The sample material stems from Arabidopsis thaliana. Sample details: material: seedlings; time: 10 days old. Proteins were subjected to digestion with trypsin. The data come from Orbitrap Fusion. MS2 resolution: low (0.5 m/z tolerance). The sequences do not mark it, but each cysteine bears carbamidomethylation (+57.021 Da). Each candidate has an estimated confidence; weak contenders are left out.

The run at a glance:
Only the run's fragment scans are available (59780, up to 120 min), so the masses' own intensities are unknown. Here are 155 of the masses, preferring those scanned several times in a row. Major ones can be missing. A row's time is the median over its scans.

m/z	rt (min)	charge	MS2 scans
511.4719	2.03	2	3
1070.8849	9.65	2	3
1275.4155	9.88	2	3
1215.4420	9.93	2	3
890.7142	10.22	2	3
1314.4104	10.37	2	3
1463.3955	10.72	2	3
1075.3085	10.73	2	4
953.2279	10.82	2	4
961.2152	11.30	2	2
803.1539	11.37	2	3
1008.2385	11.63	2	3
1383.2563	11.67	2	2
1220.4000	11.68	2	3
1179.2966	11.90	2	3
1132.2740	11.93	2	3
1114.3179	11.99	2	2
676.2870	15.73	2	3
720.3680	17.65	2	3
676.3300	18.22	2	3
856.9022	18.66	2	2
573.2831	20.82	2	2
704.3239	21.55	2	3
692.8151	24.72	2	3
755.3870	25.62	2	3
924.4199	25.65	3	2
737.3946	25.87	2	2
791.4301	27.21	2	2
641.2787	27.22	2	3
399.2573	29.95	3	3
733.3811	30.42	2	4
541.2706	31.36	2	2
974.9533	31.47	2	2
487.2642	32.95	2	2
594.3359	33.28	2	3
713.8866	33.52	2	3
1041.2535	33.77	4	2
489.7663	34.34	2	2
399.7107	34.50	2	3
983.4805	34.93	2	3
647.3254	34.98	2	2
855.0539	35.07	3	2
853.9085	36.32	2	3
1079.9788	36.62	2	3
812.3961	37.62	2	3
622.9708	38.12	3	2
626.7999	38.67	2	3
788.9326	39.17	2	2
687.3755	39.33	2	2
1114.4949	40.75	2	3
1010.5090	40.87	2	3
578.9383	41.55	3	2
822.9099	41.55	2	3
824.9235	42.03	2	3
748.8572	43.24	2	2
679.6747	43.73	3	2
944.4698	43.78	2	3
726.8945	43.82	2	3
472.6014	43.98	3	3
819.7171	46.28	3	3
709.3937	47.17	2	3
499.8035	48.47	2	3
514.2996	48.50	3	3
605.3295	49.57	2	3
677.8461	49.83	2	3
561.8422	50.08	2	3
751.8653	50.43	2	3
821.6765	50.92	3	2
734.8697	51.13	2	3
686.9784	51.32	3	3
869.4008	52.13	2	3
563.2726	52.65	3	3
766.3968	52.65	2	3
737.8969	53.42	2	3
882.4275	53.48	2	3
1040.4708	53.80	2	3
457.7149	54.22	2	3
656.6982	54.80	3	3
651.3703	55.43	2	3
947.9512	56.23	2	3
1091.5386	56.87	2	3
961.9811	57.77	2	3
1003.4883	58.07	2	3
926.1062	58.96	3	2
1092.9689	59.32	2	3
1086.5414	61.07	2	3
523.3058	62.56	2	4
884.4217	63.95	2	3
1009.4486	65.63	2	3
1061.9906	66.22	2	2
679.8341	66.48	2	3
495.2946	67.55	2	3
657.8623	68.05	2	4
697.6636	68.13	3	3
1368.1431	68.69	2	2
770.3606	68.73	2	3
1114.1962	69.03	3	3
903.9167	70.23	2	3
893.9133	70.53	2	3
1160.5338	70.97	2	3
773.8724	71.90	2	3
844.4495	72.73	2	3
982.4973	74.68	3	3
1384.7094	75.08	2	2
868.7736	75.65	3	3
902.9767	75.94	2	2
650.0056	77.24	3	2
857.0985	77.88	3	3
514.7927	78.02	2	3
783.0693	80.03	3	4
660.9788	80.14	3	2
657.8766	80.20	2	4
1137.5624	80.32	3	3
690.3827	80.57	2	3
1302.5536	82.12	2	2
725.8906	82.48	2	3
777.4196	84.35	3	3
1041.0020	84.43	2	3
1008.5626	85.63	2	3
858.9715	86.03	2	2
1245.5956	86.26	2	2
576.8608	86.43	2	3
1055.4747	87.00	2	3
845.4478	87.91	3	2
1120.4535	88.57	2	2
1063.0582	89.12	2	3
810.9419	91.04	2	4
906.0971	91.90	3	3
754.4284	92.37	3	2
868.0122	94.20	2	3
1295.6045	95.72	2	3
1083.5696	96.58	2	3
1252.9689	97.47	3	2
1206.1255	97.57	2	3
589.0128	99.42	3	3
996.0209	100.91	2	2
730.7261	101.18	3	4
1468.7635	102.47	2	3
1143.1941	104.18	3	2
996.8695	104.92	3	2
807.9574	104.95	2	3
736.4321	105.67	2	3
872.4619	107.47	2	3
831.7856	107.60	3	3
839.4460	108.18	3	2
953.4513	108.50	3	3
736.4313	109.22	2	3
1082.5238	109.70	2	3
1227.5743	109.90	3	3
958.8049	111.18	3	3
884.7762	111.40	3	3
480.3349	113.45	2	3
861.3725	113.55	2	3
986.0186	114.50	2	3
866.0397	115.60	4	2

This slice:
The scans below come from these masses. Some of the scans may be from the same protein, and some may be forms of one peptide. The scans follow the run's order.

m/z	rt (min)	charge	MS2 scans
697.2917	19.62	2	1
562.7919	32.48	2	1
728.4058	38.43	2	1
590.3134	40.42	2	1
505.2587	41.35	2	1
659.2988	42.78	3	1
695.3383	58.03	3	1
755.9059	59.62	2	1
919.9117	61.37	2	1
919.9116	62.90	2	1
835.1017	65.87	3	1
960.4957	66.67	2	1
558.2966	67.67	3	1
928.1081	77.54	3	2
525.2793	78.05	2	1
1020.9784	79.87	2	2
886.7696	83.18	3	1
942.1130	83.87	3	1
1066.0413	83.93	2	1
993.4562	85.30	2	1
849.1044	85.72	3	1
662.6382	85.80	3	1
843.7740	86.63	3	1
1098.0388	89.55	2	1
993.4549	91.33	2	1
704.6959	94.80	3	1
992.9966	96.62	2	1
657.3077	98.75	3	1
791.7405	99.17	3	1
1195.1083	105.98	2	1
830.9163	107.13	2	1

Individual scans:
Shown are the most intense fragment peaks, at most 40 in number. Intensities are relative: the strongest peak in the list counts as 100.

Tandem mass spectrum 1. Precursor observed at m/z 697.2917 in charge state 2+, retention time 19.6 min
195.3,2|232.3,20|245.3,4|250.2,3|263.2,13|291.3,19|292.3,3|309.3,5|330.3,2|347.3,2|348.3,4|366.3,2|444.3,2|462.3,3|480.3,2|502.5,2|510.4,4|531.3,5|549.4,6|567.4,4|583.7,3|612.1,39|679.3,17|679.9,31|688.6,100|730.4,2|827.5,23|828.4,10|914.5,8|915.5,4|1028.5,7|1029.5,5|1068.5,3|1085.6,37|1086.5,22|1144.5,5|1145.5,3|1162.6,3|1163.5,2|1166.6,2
Putative peptide: (+42.01)-EHGNSPGYYDGR
Chance of being right: 0.85
Peak assignments: 232.3 (y2) | 291.3 (b2-H2O) | 309.3 (b2) | 330.3 (y3-NH3) | 347.3 (y3) | 348.3 (b3-H2O) | 366.3 (b3) | 462.3 (b4-H2O) | 480.3 (b4) | 510.4 (y4) | 549.4 (b5-H2O) | 567.4 (b5) | 612.1 (y11^2) | 688.6 (precursor-H2O^2) | 730.4 (y6) | 827.5 (y7) | 828.4 (y7+i) | 914.5 (y8) | 915.5 (y8+i) | 1028.5 (y9) | 1068.5 (y10-NH3) | 1085.6 (y10) | 1086.5 (y10+i) | 1144.5 (b10-H2O) | 1162.6 (b10) | 1163.5 (b10+i)

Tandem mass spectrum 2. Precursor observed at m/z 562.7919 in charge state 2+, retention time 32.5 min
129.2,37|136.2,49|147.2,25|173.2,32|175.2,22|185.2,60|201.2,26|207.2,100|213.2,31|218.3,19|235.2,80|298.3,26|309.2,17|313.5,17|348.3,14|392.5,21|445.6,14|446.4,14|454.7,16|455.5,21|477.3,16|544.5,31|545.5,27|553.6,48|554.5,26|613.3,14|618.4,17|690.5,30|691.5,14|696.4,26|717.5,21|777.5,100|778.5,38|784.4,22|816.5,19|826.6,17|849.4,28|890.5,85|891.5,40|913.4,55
Putative peptide: AYLSNVCVAK
Chance of being right: 0.99
Peak assignments: 129.2 (y1-H2O) | 136.2 (immonium Y) | 147.2 (y1) | 201.2 (y2-NH3) | 207.2 (a2) | 218.3 (y2) | 235.2 (b2) | 348.3 (b3) | 477.3 (y4) | 553.6 (precursor-H2O^2) | 690.5 (y6) | 691.5 (y6+i) | 777.5 (y7) | 778.5 (y7+i) | 890.5 (y8) | 891.5 (y8+i)

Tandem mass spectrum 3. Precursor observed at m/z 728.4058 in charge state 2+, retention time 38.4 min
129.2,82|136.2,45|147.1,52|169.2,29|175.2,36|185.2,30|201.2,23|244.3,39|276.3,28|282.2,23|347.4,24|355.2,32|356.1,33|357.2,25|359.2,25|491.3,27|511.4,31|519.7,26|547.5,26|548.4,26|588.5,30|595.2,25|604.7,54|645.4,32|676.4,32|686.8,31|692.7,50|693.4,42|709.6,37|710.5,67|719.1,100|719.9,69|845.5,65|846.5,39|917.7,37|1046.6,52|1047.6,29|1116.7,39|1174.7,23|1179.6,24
Putative peptide: APLKEEIQSLAEK
Chance of being right: 0.99
Peak assignments: 129.2 (y1-H2O) | 147.1 (y1) | 169.2 (b2) | 276.3 (y2) | 282.2 (b3) | 347.4 (y3) | 511.4 (a5) | 547.5 (y5) | 719.1 (precursor-H2O^2) | 917.7 (y8) | 1046.6 (y9) | 1047.6 (y9+i) | 1174.7 (y10)

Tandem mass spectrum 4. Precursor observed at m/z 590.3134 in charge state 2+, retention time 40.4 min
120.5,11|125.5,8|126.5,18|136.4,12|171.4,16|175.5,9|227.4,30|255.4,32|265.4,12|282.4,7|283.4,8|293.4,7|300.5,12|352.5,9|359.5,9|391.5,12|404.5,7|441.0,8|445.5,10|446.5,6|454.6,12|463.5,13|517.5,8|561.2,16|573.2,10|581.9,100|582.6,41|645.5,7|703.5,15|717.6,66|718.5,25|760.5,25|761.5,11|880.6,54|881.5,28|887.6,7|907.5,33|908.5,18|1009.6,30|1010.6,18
Putative peptide: (+42.01)-KEYPNAFIR
Chance of being right: 0.90
Peak assignments: 120.5 (immonium F) | 136.4 (immonium Y) | 171.4 (b1) | 175.5 (y1) | 282.4 (b2-H2O) | 283.4 (b2-NH3) | 300.5 (b2) | 359.5 (y6^2) | 441.0 (y7^2) | 445.5 (b3-H2O) | 463.5 (b3) | 717.6 (y6) | 718.5 (y6+i) | 880.6 (y7) | 881.5 (y7+i) | 1009.6 (y8) | 1010.6 (y8+i)

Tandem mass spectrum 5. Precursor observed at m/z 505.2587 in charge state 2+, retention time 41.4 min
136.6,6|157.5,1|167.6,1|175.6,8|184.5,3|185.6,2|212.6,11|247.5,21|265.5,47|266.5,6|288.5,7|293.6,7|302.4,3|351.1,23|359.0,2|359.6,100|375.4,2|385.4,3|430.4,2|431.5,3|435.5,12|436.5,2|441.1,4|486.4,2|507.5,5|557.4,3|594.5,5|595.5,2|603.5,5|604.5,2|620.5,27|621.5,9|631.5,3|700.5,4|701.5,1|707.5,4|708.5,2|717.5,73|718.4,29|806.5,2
Compared with scan 4, this peptide measures about 170.11 Da lighter. The peaks in common include that scan's y6, y6^2 and y7^2.
Putative peptide: EYPNAFIR
Chance of being right: 0.95
Peak assignments: 265.5 (a2) | 288.5 (y2) | 359.6 (y6^2) | 435.5 (y3) | 436.5 (y3+i) | 441.1 (y7^2) | 486.4 (b4-H2O) | 557.4 (b5-H2O) | 603.5 (y5-NH3) | 604.5 (y5-NH3+i) | 620.5 (y5) | 621.5 (y5+i) | 700.5 (y6-NH3) | 701.5 (y6-NH3+i) | 717.5 (y6) | 718.4 (y6+i)

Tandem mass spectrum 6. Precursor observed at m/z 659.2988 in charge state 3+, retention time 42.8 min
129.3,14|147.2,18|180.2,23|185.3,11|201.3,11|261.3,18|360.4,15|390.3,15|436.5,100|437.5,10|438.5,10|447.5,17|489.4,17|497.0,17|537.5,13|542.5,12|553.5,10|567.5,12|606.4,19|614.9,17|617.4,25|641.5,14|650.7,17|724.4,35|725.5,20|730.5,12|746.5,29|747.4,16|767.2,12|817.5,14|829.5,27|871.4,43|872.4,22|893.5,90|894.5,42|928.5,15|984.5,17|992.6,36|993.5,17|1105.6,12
Putative peptide: LM(+31.99)EYGNMLVM(+15.99)EQENVK
Chance of being right: 0.40
Next best: LMEYGNM(+31.99)LVM(+15.99)EQENVK (confidence 0.40)
Peak assignments (first sequence): 129.3 (y1-H2O) | 147.2 (y1) | 360.4 (y3) | 436.5 (b7^2) | 447.5 (y7^2) | 489.4 (y4) | 497.0 (y8^2) | 542.5 (b9^2) | 553.5 (y9^2) | 617.4 (y5) | 746.5 (y6) | 747.4 (y6+i) | 871.4 (b7) | 872.4 (b7+i) | 893.5 (y7) | 894.5 (y7+i) | 984.5 (b8) | 992.6 (y8) | 993.5 (y8+i) | 1105.6 (y9)

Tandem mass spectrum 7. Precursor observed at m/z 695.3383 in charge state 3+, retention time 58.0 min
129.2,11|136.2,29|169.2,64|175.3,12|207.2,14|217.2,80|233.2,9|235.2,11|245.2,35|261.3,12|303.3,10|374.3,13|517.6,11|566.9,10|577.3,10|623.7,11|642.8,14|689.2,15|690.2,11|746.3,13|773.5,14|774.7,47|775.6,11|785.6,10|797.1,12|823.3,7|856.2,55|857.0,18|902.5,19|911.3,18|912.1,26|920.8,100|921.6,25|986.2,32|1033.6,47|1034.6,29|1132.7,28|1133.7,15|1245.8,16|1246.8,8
Putative peptide: LMEYGNMLVMEQENVKR
Chance of being right: 0.99
Peak assignments: 136.2 (immonium Y) | 175.3 (y1) | 217.2 (a2) | 245.2 (b2) | 303.3 (y2) | 374.3 (b3) | 517.6 (y8^2 or b9-H2O^2) | 566.9 (y9^2) | 623.7 (y10^2) | 689.2 (y11^2) | 746.3 (y12^2) | 773.5 (y6) | 774.7 (y13^2) | 856.2 (y14^2) | 902.5 (y7) | 920.8 (y15^2) | 986.2 (y16^2) | 1033.6 (y8) | 1034.6 (y8+i) | 1132.7 (y9) | 1133.7 (y9+i) | 1245.8 (y10) | 1246.8 (y10+i)

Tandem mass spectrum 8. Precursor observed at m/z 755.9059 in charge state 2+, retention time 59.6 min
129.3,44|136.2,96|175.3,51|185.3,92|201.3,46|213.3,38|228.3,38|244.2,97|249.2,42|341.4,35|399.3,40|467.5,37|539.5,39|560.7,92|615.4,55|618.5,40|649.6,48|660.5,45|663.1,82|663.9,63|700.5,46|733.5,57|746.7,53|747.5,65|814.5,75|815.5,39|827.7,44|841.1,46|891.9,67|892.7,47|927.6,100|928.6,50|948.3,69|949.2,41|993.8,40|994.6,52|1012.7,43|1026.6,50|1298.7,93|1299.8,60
Putative peptide: VLGGGTVINAGFYSR
Chance of being right: 0.90
Peak assignments: 136.2 (immonium Y) | 175.3 (y1) | 185.3 (a2) | 213.3 (b2) | 700.5 (y6) | 814.5 (y7) | 815.5 (y7+i) | 927.6 (y8) | 928.6 (y8+i) | 1026.6 (y9) | 1298.7 (y13) | 1299.8 (y13+i)

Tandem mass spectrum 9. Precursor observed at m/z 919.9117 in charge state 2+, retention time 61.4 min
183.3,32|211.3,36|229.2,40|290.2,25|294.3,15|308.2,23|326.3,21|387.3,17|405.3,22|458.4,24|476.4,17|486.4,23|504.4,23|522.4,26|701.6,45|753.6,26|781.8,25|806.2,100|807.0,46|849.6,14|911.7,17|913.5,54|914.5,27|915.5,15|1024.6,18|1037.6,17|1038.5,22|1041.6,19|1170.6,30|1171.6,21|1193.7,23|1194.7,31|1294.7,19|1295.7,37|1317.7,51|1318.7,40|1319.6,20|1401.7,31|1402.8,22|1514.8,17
Putative peptide: (+42.01)-EGPPVFEQPEM(+15.99)TYEK
Chance of being right: 0.25
Peak assignments: 211.3 (b2-H2O) | 229.2 (b2) | 308.2 (b3-H2O) | 326.3 (b3) | 405.3 (b4-H2O) | 504.4 (b5-H2O) | 522.4 (b5) | 806.2 (y13^2) | 913.5 (y7) | 914.5 (y7+i) | 1024.6 (y8-NH3) | 1041.6 (y8) | 1170.6 (y9) | 1171.6 (y9+i) | 1317.7 (y10) | 1318.7 (y10+i)

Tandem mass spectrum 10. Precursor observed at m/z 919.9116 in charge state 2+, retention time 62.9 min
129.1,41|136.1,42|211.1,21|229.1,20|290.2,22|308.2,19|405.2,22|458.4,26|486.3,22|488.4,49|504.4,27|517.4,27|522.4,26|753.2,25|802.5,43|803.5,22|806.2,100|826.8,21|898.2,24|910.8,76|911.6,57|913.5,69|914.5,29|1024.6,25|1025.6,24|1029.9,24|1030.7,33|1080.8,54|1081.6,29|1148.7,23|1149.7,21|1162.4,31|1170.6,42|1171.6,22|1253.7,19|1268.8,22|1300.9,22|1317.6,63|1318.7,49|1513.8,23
Putative peptide: no confident match

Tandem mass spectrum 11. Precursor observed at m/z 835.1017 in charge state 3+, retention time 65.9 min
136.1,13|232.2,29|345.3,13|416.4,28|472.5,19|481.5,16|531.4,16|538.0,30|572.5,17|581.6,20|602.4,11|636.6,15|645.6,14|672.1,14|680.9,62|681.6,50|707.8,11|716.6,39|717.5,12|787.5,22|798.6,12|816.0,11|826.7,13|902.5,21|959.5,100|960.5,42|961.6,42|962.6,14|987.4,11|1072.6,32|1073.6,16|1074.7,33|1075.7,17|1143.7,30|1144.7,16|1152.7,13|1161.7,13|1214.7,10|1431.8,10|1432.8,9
Putative peptide: RVQLAETYLSQAALGDANADAIGR
Chance of being right: 0.99
Peak assignments: 136.1 (immonium Y) | 232.2 (y2) | 345.3 (y3) | 416.4 (y4) | 481.5 (b8^2) | 531.4 (y5) | 538.0 (b9^2) | 572.5 (y12^2) | 581.6 (b10^2) | 602.4 (y6) | 636.6 (b11-H2O^2) | 645.6 (b11^2) | 672.1 (y14^2 or b12-H2O^2) | 680.9 (b12^2) | 716.6 (b13^2) | 787.5 (y8) | 798.6 (b7) | 902.5 (y9) | 959.5 (y10) | 960.5 (y10+i) | 961.6 (b8) | 962.6 (b8+i) | 987.4 (b19^2) | 1072.6 (y11) | 1073.6 (y11+i) | 1074.7 (b9) | 1075.7 (b9+i) | 1143.7 (y12) | 1161.7 (b10) | 1214.7 (y13) | 1431.8 (b13) | 1432.8 (b13+i)

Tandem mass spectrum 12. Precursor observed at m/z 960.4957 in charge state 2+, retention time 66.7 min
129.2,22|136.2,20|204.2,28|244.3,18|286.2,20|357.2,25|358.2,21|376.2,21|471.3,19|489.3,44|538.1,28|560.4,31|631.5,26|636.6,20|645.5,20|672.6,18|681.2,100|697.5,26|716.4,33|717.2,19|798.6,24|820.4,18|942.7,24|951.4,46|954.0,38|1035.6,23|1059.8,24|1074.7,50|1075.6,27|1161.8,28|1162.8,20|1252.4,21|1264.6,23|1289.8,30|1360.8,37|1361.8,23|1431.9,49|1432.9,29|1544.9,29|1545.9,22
Against scan 11, this peptide measures about 583.31 Da lighter. Shared peaks include scan 11's b7, b9, b9^2, b10, b11^2, b12^2, b13 and b13^2. Moved by the same mass: scan 11's y8 to 204.2 (y2 here), y10 to 376.2 (y4 here), y11 to 489.3 (y5 here), y12 to 560.4 (y6 here), y13 to 631.5 (y7 here).
Putative peptide: RVQLAETYLSQAALGDAN
Chance of being right: 0.99
Peak assignments: 129.2 (a1) | 136.2 (immonium Y) | 204.2 (y2) | 376.2 (y4) | 471.3 (y5-H2O) | 489.3 (y5) | 538.1 (b9^2) | 560.4 (y6) | 631.5 (y7) | 645.5 (b11^2) | 681.2 (b12^2) | 697.5 (b6) | 716.4 (b13^2) | 798.6 (b7) | 951.4 (precursor-H2O^2) | 1074.7 (b9) | 1075.6 (b9+i) | 1161.8 (b10) | 1162.8 (b10+i) | 1289.8 (b11) | 1360.8 (b12) | 1361.8 (b12+i) | 1431.9 (b13) | 1432.9 (b13+i) | 1544.9 (b14) | 1545.9 (b14+i)

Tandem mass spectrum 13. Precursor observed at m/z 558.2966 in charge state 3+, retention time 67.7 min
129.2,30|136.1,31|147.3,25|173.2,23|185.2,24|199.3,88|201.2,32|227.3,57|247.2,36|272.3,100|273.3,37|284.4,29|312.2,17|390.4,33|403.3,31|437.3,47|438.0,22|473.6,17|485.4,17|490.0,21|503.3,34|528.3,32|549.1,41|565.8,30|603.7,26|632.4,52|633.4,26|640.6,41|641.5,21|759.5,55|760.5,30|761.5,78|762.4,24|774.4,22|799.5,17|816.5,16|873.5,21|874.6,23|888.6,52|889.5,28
Putative peptide: ISPITESAIEELQSR
Chance of being right: 0.99
Peak assignments: 173.2 (a2) | 201.2 (b2) | 390.4 (y3) | 438.0 (y7^2) | 473.6 (y8^2) | 485.4 (y4-H2O) | 503.3 (y4) | 632.4 (y5) | 633.4 (y5+i) | 761.5 (y6) | 762.4 (y6+i) | 799.5 (b8) | 874.6 (y7)

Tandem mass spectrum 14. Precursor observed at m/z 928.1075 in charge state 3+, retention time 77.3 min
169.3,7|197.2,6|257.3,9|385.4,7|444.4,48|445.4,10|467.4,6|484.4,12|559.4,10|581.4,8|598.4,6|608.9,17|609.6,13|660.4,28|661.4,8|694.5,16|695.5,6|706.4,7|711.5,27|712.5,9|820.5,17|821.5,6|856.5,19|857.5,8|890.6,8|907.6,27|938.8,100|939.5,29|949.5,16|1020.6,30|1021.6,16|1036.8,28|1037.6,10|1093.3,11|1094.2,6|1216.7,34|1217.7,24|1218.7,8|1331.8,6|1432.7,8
Putative peptide: GAQQVNLPVPEGCTDPVAENFDPTAR
Chance of being right: 0.99
Peak assignments: 257.3 (b3) | 385.4 (b4) | 444.4 (y4) | 445.4 (y4+i) | 467.4 (b5-NH3) | 484.4 (b5) | 559.4 (y5) | 581.4 (b6-NH3) | 598.4 (b6) | 608.9 (y11^2) | 694.5 (b7-NH3) | 695.5 (b7-NH3+i) | 706.4 (y6) | 711.5 (b7) | 712.5 (b7+i) | 820.5 (y7) | 821.5 (y7+i) | 907.6 (b9) | 938.8 (y17^2) | 949.5 (y8) | 1020.6 (y9) | 1021.6 (y9+i) | 1036.8 (y19^2) | 1093.3 (y20^2) | 1216.7 (y11) | 1217.7 (y11+i) | 1331.8 (y12) | 1432.7 (y13)

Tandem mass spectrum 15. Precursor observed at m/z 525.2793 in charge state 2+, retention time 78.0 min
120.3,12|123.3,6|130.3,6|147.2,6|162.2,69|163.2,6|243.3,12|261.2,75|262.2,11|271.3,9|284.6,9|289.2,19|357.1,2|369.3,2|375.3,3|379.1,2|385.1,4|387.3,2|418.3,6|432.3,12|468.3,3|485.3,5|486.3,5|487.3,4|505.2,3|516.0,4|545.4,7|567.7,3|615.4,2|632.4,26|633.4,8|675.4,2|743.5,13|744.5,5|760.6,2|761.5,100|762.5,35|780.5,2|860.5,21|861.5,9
Putative peptide: (+42.01)-FVESLGVEK
Chance of being right: 0.85
Peak assignments: 120.3 (immonium F) | 147.2 (y1) | 162.2 (a1) | 261.2 (a2) | 271.3 (b2-H2O) | 289.2 (b2) | 375.3 (y3) | 418.3 (b3) | 432.3 (y4) | 505.2 (b4) | 545.4 (y5) | 615.4 (y6-NH3) | 632.4 (y6) | 633.4 (y6+i) | 675.4 (b6) | 743.5 (y7-H2O) | 761.5 (y7) | 762.5 (y7+i) | 860.5 (y8) | 861.5 (y8+i)

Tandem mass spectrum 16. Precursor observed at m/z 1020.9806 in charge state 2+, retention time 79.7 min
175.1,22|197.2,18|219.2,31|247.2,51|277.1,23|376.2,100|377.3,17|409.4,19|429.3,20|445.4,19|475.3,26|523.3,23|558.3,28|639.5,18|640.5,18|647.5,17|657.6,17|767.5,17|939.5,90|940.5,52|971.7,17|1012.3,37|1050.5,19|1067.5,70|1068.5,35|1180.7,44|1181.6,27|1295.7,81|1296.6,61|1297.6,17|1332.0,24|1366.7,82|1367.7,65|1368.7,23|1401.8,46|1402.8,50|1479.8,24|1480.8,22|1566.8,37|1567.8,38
Putative peptide: VFEVSLADLQGDEDNAYR
Chance of being right: 0.99
Peak assignments: 175.1 (y1) | 219.2 (a2) | 247.2 (b2) | 376.2 (b3) | 377.3 (b3+i) | 409.4 (y3) | 475.3 (b4) | 523.3 (y4) | 639.5 (y11-H2O^2) | 647.5 (a6) | 657.6 (b6-H2O) | 767.5 (y6) | 939.5 (y8) | 940.5 (y8+i) | 971.7 (y17^2) | 1012.3 (precursor-H2O^2) | 1050.5 (y9-NH3) | 1067.5 (y9) | 1068.5 (y9+i) | 1180.7 (y10) | 1181.6 (y10+i) | 1295.7 (y11) | 1296.6 (y11+i) | 1366.7 (y12) | 1367.7 (y12+i) | 1479.8 (y13) | 1480.8 (y13+i) | 1566.8 (y14) | 1567.8 (y14+i)

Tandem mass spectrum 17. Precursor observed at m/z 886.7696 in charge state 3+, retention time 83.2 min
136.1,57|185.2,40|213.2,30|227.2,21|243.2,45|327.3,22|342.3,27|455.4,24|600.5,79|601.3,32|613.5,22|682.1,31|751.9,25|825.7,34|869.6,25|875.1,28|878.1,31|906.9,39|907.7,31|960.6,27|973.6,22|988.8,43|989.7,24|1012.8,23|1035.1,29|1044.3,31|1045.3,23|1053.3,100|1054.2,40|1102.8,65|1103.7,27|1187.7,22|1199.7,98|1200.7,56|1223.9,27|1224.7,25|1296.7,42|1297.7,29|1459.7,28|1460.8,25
Putative peptide: IVNQVEYYFSDLNLATTDHLM(+15.99)R
Chance of being right: 0.90
Peak assignments: 136.1 (immonium Y) | 185.2 (a2) | 213.2 (b2) | 327.3 (b3) | 342.3 (b6^2) | 455.4 (b4) | 751.9 (y13^2) | 825.7 (y14^2) | 906.9 (y15^2) | 960.6 (y8) | 988.8 (y16^2) | 1035.1 (b18-H2O^2) | 1044.3 (b18^2) | 1053.3 (y17^2) | 1102.8 (y18^2) | 1187.7 (y10) | 1223.9 (y20^2)

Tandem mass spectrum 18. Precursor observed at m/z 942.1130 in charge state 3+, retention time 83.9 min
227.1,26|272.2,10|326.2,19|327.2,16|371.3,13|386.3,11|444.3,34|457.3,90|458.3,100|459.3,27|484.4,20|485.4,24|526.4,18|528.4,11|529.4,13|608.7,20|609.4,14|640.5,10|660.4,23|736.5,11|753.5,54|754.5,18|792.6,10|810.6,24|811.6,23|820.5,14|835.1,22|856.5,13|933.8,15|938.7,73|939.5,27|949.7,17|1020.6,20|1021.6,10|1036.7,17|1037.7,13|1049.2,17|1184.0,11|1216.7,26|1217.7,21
Putative peptide: unidentified

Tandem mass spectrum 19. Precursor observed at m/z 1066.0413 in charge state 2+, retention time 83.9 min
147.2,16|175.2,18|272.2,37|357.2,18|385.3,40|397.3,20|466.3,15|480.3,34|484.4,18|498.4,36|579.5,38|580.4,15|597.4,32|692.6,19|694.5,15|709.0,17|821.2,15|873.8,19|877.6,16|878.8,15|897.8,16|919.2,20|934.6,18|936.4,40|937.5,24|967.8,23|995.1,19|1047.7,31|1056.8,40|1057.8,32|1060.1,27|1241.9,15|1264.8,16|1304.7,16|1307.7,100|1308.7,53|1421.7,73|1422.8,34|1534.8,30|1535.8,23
Putative peptide: TVAILVINPCNPCGNVFSR
Chance of being right: 0.90
Peak assignments: 175.2 (y1) | 272.2 (b3) | 357.2 (a4) | 385.3 (b4) | 498.4 (b5) | 579.5 (b6-H2O) | 580.4 (b6-H2O+i) | 597.4 (b6) | 692.6 (b7-H2O) | 873.8 (y15^2) | 936.4 (y8) | 937.5 (y8+i) | 1056.8 (precursor-H2O^2) | 1307.7 (y11) | 1308.7 (y11+i) | 1421.7 (y12) | 1422.8 (y12+i) | 1534.8 (y13) | 1535.8 (y13+i)

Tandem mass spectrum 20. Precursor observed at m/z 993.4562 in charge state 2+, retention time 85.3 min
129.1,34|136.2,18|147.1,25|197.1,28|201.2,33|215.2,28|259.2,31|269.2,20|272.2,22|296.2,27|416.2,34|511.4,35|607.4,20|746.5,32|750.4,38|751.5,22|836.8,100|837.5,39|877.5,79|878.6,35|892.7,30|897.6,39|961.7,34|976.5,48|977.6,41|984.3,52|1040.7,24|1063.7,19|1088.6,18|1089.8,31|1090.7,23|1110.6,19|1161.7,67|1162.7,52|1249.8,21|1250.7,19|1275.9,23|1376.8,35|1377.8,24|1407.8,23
Putative peptide: (+42.01)-LMEYGNM(+15.99)LVMEQENVK
Chance of being right: 0.85
Peak assignments: 129.1 (y1-H2O) | 136.2 (immonium Y) | 147.1 (y1) | 259.2 (a2) | 269.2 (b2-H2O) | 416.2 (b3) | 746.5 (y6) | 750.4 (b6) | 751.5 (b6+i) | 877.5 (y7) | 878.6 (y7+i) | 897.6 (b7) | 976.5 (y8) | 984.3 (precursor-H2O^2) | 1089.8 (y9) | 1090.7 (y9+i) | 1407.8 (y12)

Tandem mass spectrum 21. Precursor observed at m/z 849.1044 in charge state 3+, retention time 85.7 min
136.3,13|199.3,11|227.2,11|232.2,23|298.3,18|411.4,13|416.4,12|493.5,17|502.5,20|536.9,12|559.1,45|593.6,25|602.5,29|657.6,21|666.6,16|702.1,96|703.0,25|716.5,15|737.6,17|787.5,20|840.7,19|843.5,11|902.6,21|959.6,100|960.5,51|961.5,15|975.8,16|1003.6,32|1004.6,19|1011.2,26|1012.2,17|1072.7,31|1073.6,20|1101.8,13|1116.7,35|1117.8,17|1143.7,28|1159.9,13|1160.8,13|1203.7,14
Relative to scan 11, this peptide measures about 42.01 Da heavier. Shared peaks include that scan's y2, y4, y8, y9, y10, y11 and y12. Shifted by that mass, divided by the ion's charge: scan 11's b7 to 840.7, b8 to 1003.6, b8^2 to 502.5, b9 to 1116.7, b9^2 to 559.1.
Putative peptide: (+42.01)-RVQLAETYLSQAALGDANADAIGR
Chance of being right: 0.60
Peak assignments: 136.3 (immonium Y) | 199.3 (b1) | 232.2 (y2) | 298.3 (b2) | 416.4 (y4) | 502.5 (b8^2) | 536.9 (y11^2) | 559.1 (b9^2) | 602.5 (b10^2 or y6) | 666.6 (b11^2) | 702.1 (b12^2) | 716.5 (y7) | 737.6 (b13^2) | 787.5 (y8) | 840.7 (b7) | 843.5 (precursor-H2O^3) | 902.6 (y9) | 959.6 (y10) | 960.5 (y10+i) | 1003.6 (b8) | 1004.6 (b8+i) | 1072.7 (y11) | 1073.6 (y11+i) | 1116.7 (b9) | 1117.8 (b9+i) | 1143.7 (y12) | 1203.7 (b10)

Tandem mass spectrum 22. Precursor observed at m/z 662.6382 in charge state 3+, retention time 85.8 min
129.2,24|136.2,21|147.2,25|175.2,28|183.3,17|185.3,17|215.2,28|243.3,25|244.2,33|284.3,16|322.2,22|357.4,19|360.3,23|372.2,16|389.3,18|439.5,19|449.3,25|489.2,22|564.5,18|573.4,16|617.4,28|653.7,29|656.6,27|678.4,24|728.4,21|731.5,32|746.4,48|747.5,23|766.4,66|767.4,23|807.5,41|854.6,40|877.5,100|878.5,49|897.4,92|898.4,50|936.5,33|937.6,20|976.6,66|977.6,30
Putative peptide: (+42.01)-LM(+15.99)EYGNMLVMEQENVK
Chance of being right: 0.25
Peak assignments: 129.2 (y1-H2O) | 136.2 (immonium Y) | 147.2 (y1) | 360.3 (y3) | 439.5 (y7^2) | 449.3 (b7^2) | 489.2 (y8^2 or y4) | 617.4 (y5) | 728.4 (y6-H2O) | 746.4 (y6) | 747.5 (y6+i) | 766.4 (b6) | 767.4 (b6+i) | 877.5 (y7) | 878.5 (y7+i) | 897.4 (b7) | 898.4 (b7+i) | 976.6 (y8) | 977.6 (y8+i)

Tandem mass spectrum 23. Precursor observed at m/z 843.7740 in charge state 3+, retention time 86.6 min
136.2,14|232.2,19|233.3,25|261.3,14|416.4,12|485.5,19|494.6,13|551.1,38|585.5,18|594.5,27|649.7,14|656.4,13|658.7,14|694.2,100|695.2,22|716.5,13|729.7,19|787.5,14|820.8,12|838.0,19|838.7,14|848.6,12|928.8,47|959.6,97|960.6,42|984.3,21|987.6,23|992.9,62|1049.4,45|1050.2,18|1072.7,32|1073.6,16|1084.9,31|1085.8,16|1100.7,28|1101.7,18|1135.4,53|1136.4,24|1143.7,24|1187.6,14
Putative peptide: no peptide assigned

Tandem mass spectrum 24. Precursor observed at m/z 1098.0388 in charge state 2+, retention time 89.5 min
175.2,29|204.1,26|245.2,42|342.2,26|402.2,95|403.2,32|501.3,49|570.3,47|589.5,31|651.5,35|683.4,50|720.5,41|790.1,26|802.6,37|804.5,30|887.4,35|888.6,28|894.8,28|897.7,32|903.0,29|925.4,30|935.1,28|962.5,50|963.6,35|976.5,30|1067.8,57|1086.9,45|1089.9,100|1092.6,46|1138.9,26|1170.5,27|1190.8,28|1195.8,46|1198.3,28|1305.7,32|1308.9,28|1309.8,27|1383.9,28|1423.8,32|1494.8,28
Putative peptide: (+26.02)-VFEVSLADLQGDEDNAYRK
Chance of being right: 0.90
Peak assignments: 245.2 (a2) | 402.2 (b3) | 403.2 (b3+i) | 501.3 (b4) | 570.3 (b5-H2O) | 651.5 (y5) | 683.4 (b6-H2O) | 804.5 (y14^2) | 887.4 (b8) | 897.7 (y16^2) | 1067.8 (y9) | 1195.8 (y10) | 1308.9 (y11) | 1309.8 (y11+i) | 1423.8 (y12) | 1494.8 (y13)

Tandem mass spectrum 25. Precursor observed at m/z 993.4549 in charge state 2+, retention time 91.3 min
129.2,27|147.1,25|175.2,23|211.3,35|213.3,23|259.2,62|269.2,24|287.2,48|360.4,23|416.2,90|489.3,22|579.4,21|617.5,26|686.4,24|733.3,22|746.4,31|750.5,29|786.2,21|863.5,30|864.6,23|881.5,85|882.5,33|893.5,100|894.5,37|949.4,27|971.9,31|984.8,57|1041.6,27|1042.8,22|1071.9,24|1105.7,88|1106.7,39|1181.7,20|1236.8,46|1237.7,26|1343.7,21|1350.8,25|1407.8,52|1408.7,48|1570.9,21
The same precursor as scan 20, but 6 min later. A modification may sit on another residue here, which would move the fragments between the two sites. Recurring here: that scan's b3, b6, y1, y6 and y12.
Putative peptide: (+42.01)-LMEYGNMLVM(+15.99)EQENVK
Chance of being right: 0.70
Peak assignments: 129.2 (y1-H2O) | 147.1 (y1) | 259.2 (a2) | 269.2 (b2-H2O) | 287.2 (b2) | 360.4 (y3) | 416.2 (b3) | 489.3 (y4) | 579.4 (b4) | 617.5 (y5) | 733.3 (b6-NH3) | 746.4 (y6) | 750.5 (b6) | 786.2 (y13^2) | 863.5 (b7-H2O) | 881.5 (b7) | 882.5 (b7+i) | 893.5 (y7) | 894.5 (y7+i) | 984.8 (precursor-H2O^2) | 1105.7 (y9) | 1106.7 (y9+i) | 1236.8 (y10) | 1237.7 (y10+i) | 1350.8 (y11) | 1407.8 (y12) | 1408.7 (y12+i) | 1570.9 (y13)

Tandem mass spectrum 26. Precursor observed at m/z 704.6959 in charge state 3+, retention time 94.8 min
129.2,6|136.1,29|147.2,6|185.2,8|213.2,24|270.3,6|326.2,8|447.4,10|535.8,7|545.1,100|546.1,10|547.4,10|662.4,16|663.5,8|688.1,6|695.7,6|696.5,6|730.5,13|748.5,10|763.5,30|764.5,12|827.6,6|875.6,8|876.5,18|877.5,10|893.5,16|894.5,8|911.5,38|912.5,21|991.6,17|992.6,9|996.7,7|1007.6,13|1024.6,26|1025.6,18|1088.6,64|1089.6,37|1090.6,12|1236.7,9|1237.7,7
Putative peptide: (+42.01)-KFETLSYLPDLTDSELAK
Chance of being right: 0.50
Peak assignments: 129.2 (y1-H2O) | 136.1 (immonium Y) | 147.2 (y1) | 447.4 (b3 or b7-H2O^2) | 535.8 (y10-H2O^2) | 545.1 (y10^2) | 547.4 (y5) | 662.4 (y6) | 663.5 (y6+i) | 730.5 (b6-H2O) | 748.5 (b6) | 763.5 (y7) | 764.5 (y7+i) | 876.5 (y8) | 877.5 (y8+i) | 893.5 (b7-H2O) | 911.5 (b7) | 912.5 (b7+i) | 991.6 (y9) | 992.6 (y9+i) | 996.7 (a8) | 1007.6 (b8-NH3) | 1024.6 (b8) | 1025.6 (b8+i) | 1088.6 (y10) | 1089.6 (y10+i) | 1236.7 (b10) | 1237.7 (b10+i)

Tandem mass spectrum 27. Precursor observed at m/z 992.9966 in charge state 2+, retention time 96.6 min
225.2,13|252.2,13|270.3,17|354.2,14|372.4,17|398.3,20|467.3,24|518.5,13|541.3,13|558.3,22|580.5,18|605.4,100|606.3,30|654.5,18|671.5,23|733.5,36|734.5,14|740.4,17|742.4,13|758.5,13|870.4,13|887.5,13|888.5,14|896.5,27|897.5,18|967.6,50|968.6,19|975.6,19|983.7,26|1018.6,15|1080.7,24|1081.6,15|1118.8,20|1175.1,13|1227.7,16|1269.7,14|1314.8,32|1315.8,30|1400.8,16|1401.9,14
Putative peptide: (+42.01)-QVQCISFIAYKPPSFTG
Chance of being right: 0.85
Peak assignments: 252.2 (b2-H2O) | 270.3 (b2) | 398.3 (b3) | 541.3 (b4-NH3) | 558.3 (b4) | 605.4 (y6) | 606.3 (y6+i) | 654.5 (b5-NH3) | 671.5 (b5) | 733.5 (y7) | 734.5 (y7+i) | 740.4 (b6-H2O) | 758.5 (b6) | 887.5 (b7-H2O) | 888.5 (b7-NH3) | 896.5 (y8) | 897.5 (y8+i) | 967.6 (y9) | 968.6 (y9+i) | 1018.6 (b8) | 1080.7 (y10) | 1081.6 (y10+i) | 1227.7 (y11) | 1314.8 (y12) | 1315.8 (y12+i)

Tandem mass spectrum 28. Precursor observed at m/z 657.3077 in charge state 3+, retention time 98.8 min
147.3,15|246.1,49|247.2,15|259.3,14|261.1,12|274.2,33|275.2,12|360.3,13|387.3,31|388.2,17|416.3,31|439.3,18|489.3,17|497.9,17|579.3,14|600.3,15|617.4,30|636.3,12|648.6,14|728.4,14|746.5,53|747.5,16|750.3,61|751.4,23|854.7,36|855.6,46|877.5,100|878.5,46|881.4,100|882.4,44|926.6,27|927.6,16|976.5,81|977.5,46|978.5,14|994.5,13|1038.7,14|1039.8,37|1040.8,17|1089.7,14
Against scan 20, the neutral mass is about 16.00 Da lighter. The peaks in common include scan 20's b3, b6, y1, y6, y7, y8 and y9. Moved by the same mass: that scan's b7 to 881.4.
Putative peptide: (+42.01)-LMEYGNMLVMEQENVK
Chance of being right: 0.85
Peak assignments: 147.3 (y1) | 246.1 (y2) | 259.3 (a2) | 360.3 (y3) | 416.3 (b3) | 439.3 (y7^2) | 489.3 (y4) | 497.9 (b8^2) | 579.3 (b4) | 600.3 (y5-NH3) | 617.4 (y5) | 636.3 (b5) | 728.4 (y6-H2O) | 746.5 (y6) | 747.5 (y6+i) | 750.3 (b6) | 751.4 (b6+i) | 877.5 (y7) | 878.5 (y7+i) | 881.4 (b7) | 882.4 (b7+i) | 976.5 (y8) | 977.5 (y8+i) | 994.5 (b8) | 1089.7 (y9)

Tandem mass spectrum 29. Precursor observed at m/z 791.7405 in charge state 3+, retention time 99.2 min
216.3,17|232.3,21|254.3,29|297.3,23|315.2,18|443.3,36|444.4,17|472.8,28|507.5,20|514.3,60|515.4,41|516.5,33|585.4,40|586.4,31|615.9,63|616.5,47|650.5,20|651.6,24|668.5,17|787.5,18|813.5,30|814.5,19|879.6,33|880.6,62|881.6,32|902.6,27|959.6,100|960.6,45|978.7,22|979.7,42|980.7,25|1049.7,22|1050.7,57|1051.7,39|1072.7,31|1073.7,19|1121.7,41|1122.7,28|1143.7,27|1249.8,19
Putative peptide: (+26.02)-VQLAETYLSQAALGDANADAIGR
Chance of being right: 0.30
Peak assignments: 232.3 (y2) | 254.3 (b2) | 615.9 (b11^2) | 650.5 (b6-H2O) | 651.6 (b12^2 or b6-NH3) | 668.5 (b6) | 787.5 (y8) | 813.5 (b7-H2O) | 902.6 (y9) | 959.6 (y10) | 960.6 (y10+i) | 979.7 (b19^2) | 1072.7 (y11) | 1073.7 (y11+i) | 1143.7 (y12)

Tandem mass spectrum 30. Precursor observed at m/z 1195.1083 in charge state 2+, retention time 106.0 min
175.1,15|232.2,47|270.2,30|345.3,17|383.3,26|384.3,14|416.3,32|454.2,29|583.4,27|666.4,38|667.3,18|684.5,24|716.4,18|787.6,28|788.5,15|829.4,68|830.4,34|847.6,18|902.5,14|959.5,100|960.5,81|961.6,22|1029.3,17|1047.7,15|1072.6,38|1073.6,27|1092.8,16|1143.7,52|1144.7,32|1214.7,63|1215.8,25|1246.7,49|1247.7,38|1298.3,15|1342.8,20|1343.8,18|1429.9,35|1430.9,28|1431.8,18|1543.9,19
Relative to scan 11, this peptide measures about 114.08 Da lighter. Shared peaks include scan 11's y3, y4, y8, y9, y10, y11, y12 and y13. Moved by the same mass: scan 11's b7 to 684.5 (b6 here), b8 to 847.6 (b7 here), b10 to 1047.7 (b9 here).
Putative peptide: (+42.01)-VQLAETYLSQAALGDANADAIGR
Chance of being right: 0.90
Peak assignments: 175.1 (y1) | 232.2 (y2) | 270.2 (b2) | 345.3 (y3) | 383.3 (b3) | 416.3 (y4) | 454.2 (b4) | 583.4 (b5) | 666.4 (b6-H2O) | 667.3 (b6-H2O+i) | 684.5 (b6) | 716.4 (y7) | 787.6 (y8) | 788.5 (y8+i) | 829.4 (b7-H2O) | 830.4 (b7-H2O+i) | 847.6 (b7) | 902.5 (y9) | 959.5 (y10) | 1047.7 (b9) | 1072.6 (y11) | 1073.6 (y11+i) | 1143.7 (y12) | 1144.7 (y12+i) | 1214.7 (y13) | 1215.8 (y13+i) | 1246.7 (b11) | 1247.7 (b11+i) | 1342.8 (y14) | 1343.8 (y14+i) | 1429.9 (y15)

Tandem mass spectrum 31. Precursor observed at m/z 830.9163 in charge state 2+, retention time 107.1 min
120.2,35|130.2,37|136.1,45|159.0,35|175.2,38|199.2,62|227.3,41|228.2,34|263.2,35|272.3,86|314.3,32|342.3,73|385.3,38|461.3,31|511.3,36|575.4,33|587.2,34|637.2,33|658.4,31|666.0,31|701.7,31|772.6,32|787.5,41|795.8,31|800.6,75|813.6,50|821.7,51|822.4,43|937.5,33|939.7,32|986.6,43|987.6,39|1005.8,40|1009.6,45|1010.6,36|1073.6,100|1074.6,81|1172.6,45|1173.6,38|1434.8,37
Putative peptide: LLDFVSM(+15.99)FCFIPR
Chance of being right: 0.99
Peak assignments: 120.2 (immonium F) | 175.2 (y1) | 199.2 (a2) | 227.3 (b2) | 272.3 (y2) | 314.3 (a3) | 342.3 (b3) | 385.3 (y3) | 587.2 (y9^2) | 821.7 (precursor-H2O^2) | 986.6 (y7) | 1073.6 (y8) | 1074.6 (y8+i) | 1172.6 (y9) | 1173.6 (y9+i) | 1434.8 (y11)

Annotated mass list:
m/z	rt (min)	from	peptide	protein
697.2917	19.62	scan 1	(+42.01)-EHGNSPGYYDGR	RBCS-1A
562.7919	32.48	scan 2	AYLSNVCVAK	GNAT7
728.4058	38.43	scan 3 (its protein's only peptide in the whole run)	APLKEEIQSLAEK	Uncharacterized protein (A0A654FD35) (rests on one peptide)
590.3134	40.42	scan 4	(+42.01)-KEYPNAFIR	RBCS-1A
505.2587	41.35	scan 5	EYPNAFIR	RBCS-1A
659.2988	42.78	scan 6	LM(+31.99)EYGNMLVM(+15.99)EQENVK (site uncertain)	RCA
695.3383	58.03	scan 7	LMEYGNMLVMEQENVKR	RCA
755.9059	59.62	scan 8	VLGGGTVINAGFYSR	Glucose-methanol-choline oxidoreductase N-terminal domain-containing protein (A0A5S9XLF4)
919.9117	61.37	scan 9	(+42.01)-EGPPVFEQPEM(+15.99)TYEK (only a guess)	RCA, if the peptide is right
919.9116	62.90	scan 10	unassigned	-
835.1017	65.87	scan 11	RVQLAETYLSQAALGDANADAIGR	RCA
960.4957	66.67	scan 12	RVQLAETYLSQAALGDAN	RCA
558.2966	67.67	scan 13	ISPITESAIEELQSR	LARP6B
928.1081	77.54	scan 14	GAQQVNLPVPEGCTDPVAENFDPTAR	RCA
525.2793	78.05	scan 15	(+42.01)-FVESLGVEK	RCA
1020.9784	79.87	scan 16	VFEVSLADLQGDEDNAYR	RPS3AA
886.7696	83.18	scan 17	IVNQVEYYFSDLNLATTDHLM(+15.99)R	LARP6B
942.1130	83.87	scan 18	unassigned	-
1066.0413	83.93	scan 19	TVAILVINPCNPCGNVFSR	hypothetical protein (A0A7G2FDU6)
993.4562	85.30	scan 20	(+42.01)-LMEYGNM(+15.99)LVMEQENVK	RCA
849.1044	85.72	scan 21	(+42.01)-RVQLAETYLSQAALGDANADAIGR (uncertain)	RCA, if the peptide is right
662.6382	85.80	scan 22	(+42.01)-LM(+15.99)EYGNMLVMEQENVK (only a guess)	RCA, if the peptide is right
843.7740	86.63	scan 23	unassigned	-
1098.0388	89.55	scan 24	(+26.02)-VFEVSLADLQGDEDNAYRK	RPS3AA
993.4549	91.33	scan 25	(+42.01)-LMEYGNMLVM(+15.99)EQENVK (uncertain)	RCA, if the peptide is right
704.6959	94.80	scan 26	(+42.01)-KFETLSYLPDLTDSELAK (only a guess)	RBCS-1A, if the peptide is right
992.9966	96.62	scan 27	(+42.01)-QVQCISFIAYKPPSFTG	RBCS-1A
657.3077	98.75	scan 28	(+42.01)-LMEYGNMLVMEQENVK	RCA
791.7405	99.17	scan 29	(+26.02)-VQLAETYLSQAALGDANADAIGR (only a guess)	RCA, if the peptide is right
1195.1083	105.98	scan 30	(+42.01)-VQLAETYLSQAALGDANADAIGR	RCA
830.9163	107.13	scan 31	LLDFVSM(+15.99)FCFIPR	TASH3

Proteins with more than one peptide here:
- Scans 1, 4, 5 and 27: 4 peptides of Ribulose bisphosphate carboxylase small subunit 1A, chloroplastic (RBCS-1A, P10795). These scans cover residues 109-120, 147-155 and 164-180 of its 180 residues. Scan 26 may belong here too.
- Scans 6, 7, 11, 12, 14, 15, 20, 28 and 30: 7 peptides of Ribulose bisphosphate carboxylase/oxygenase activase, chloroplastic (RCA, P10896). These scans cover residues 360-368, 393-432 and 439-464 of its 474 residues. Scans 9, 21, 22, 25 and 29 may belong here too.
- Scans 13 and 17: 2 peptides of La-related protein 6B (LARP6B, O80567). These scans cover residues 197-218 and 271-285 of its 545 residues.
- Scans 16 and 24: 2 peptides of Small ribosomal subunit protein eS1z (RPS3AA, Q9CAV0). These scans cover residues 65-83 of its 262 residues.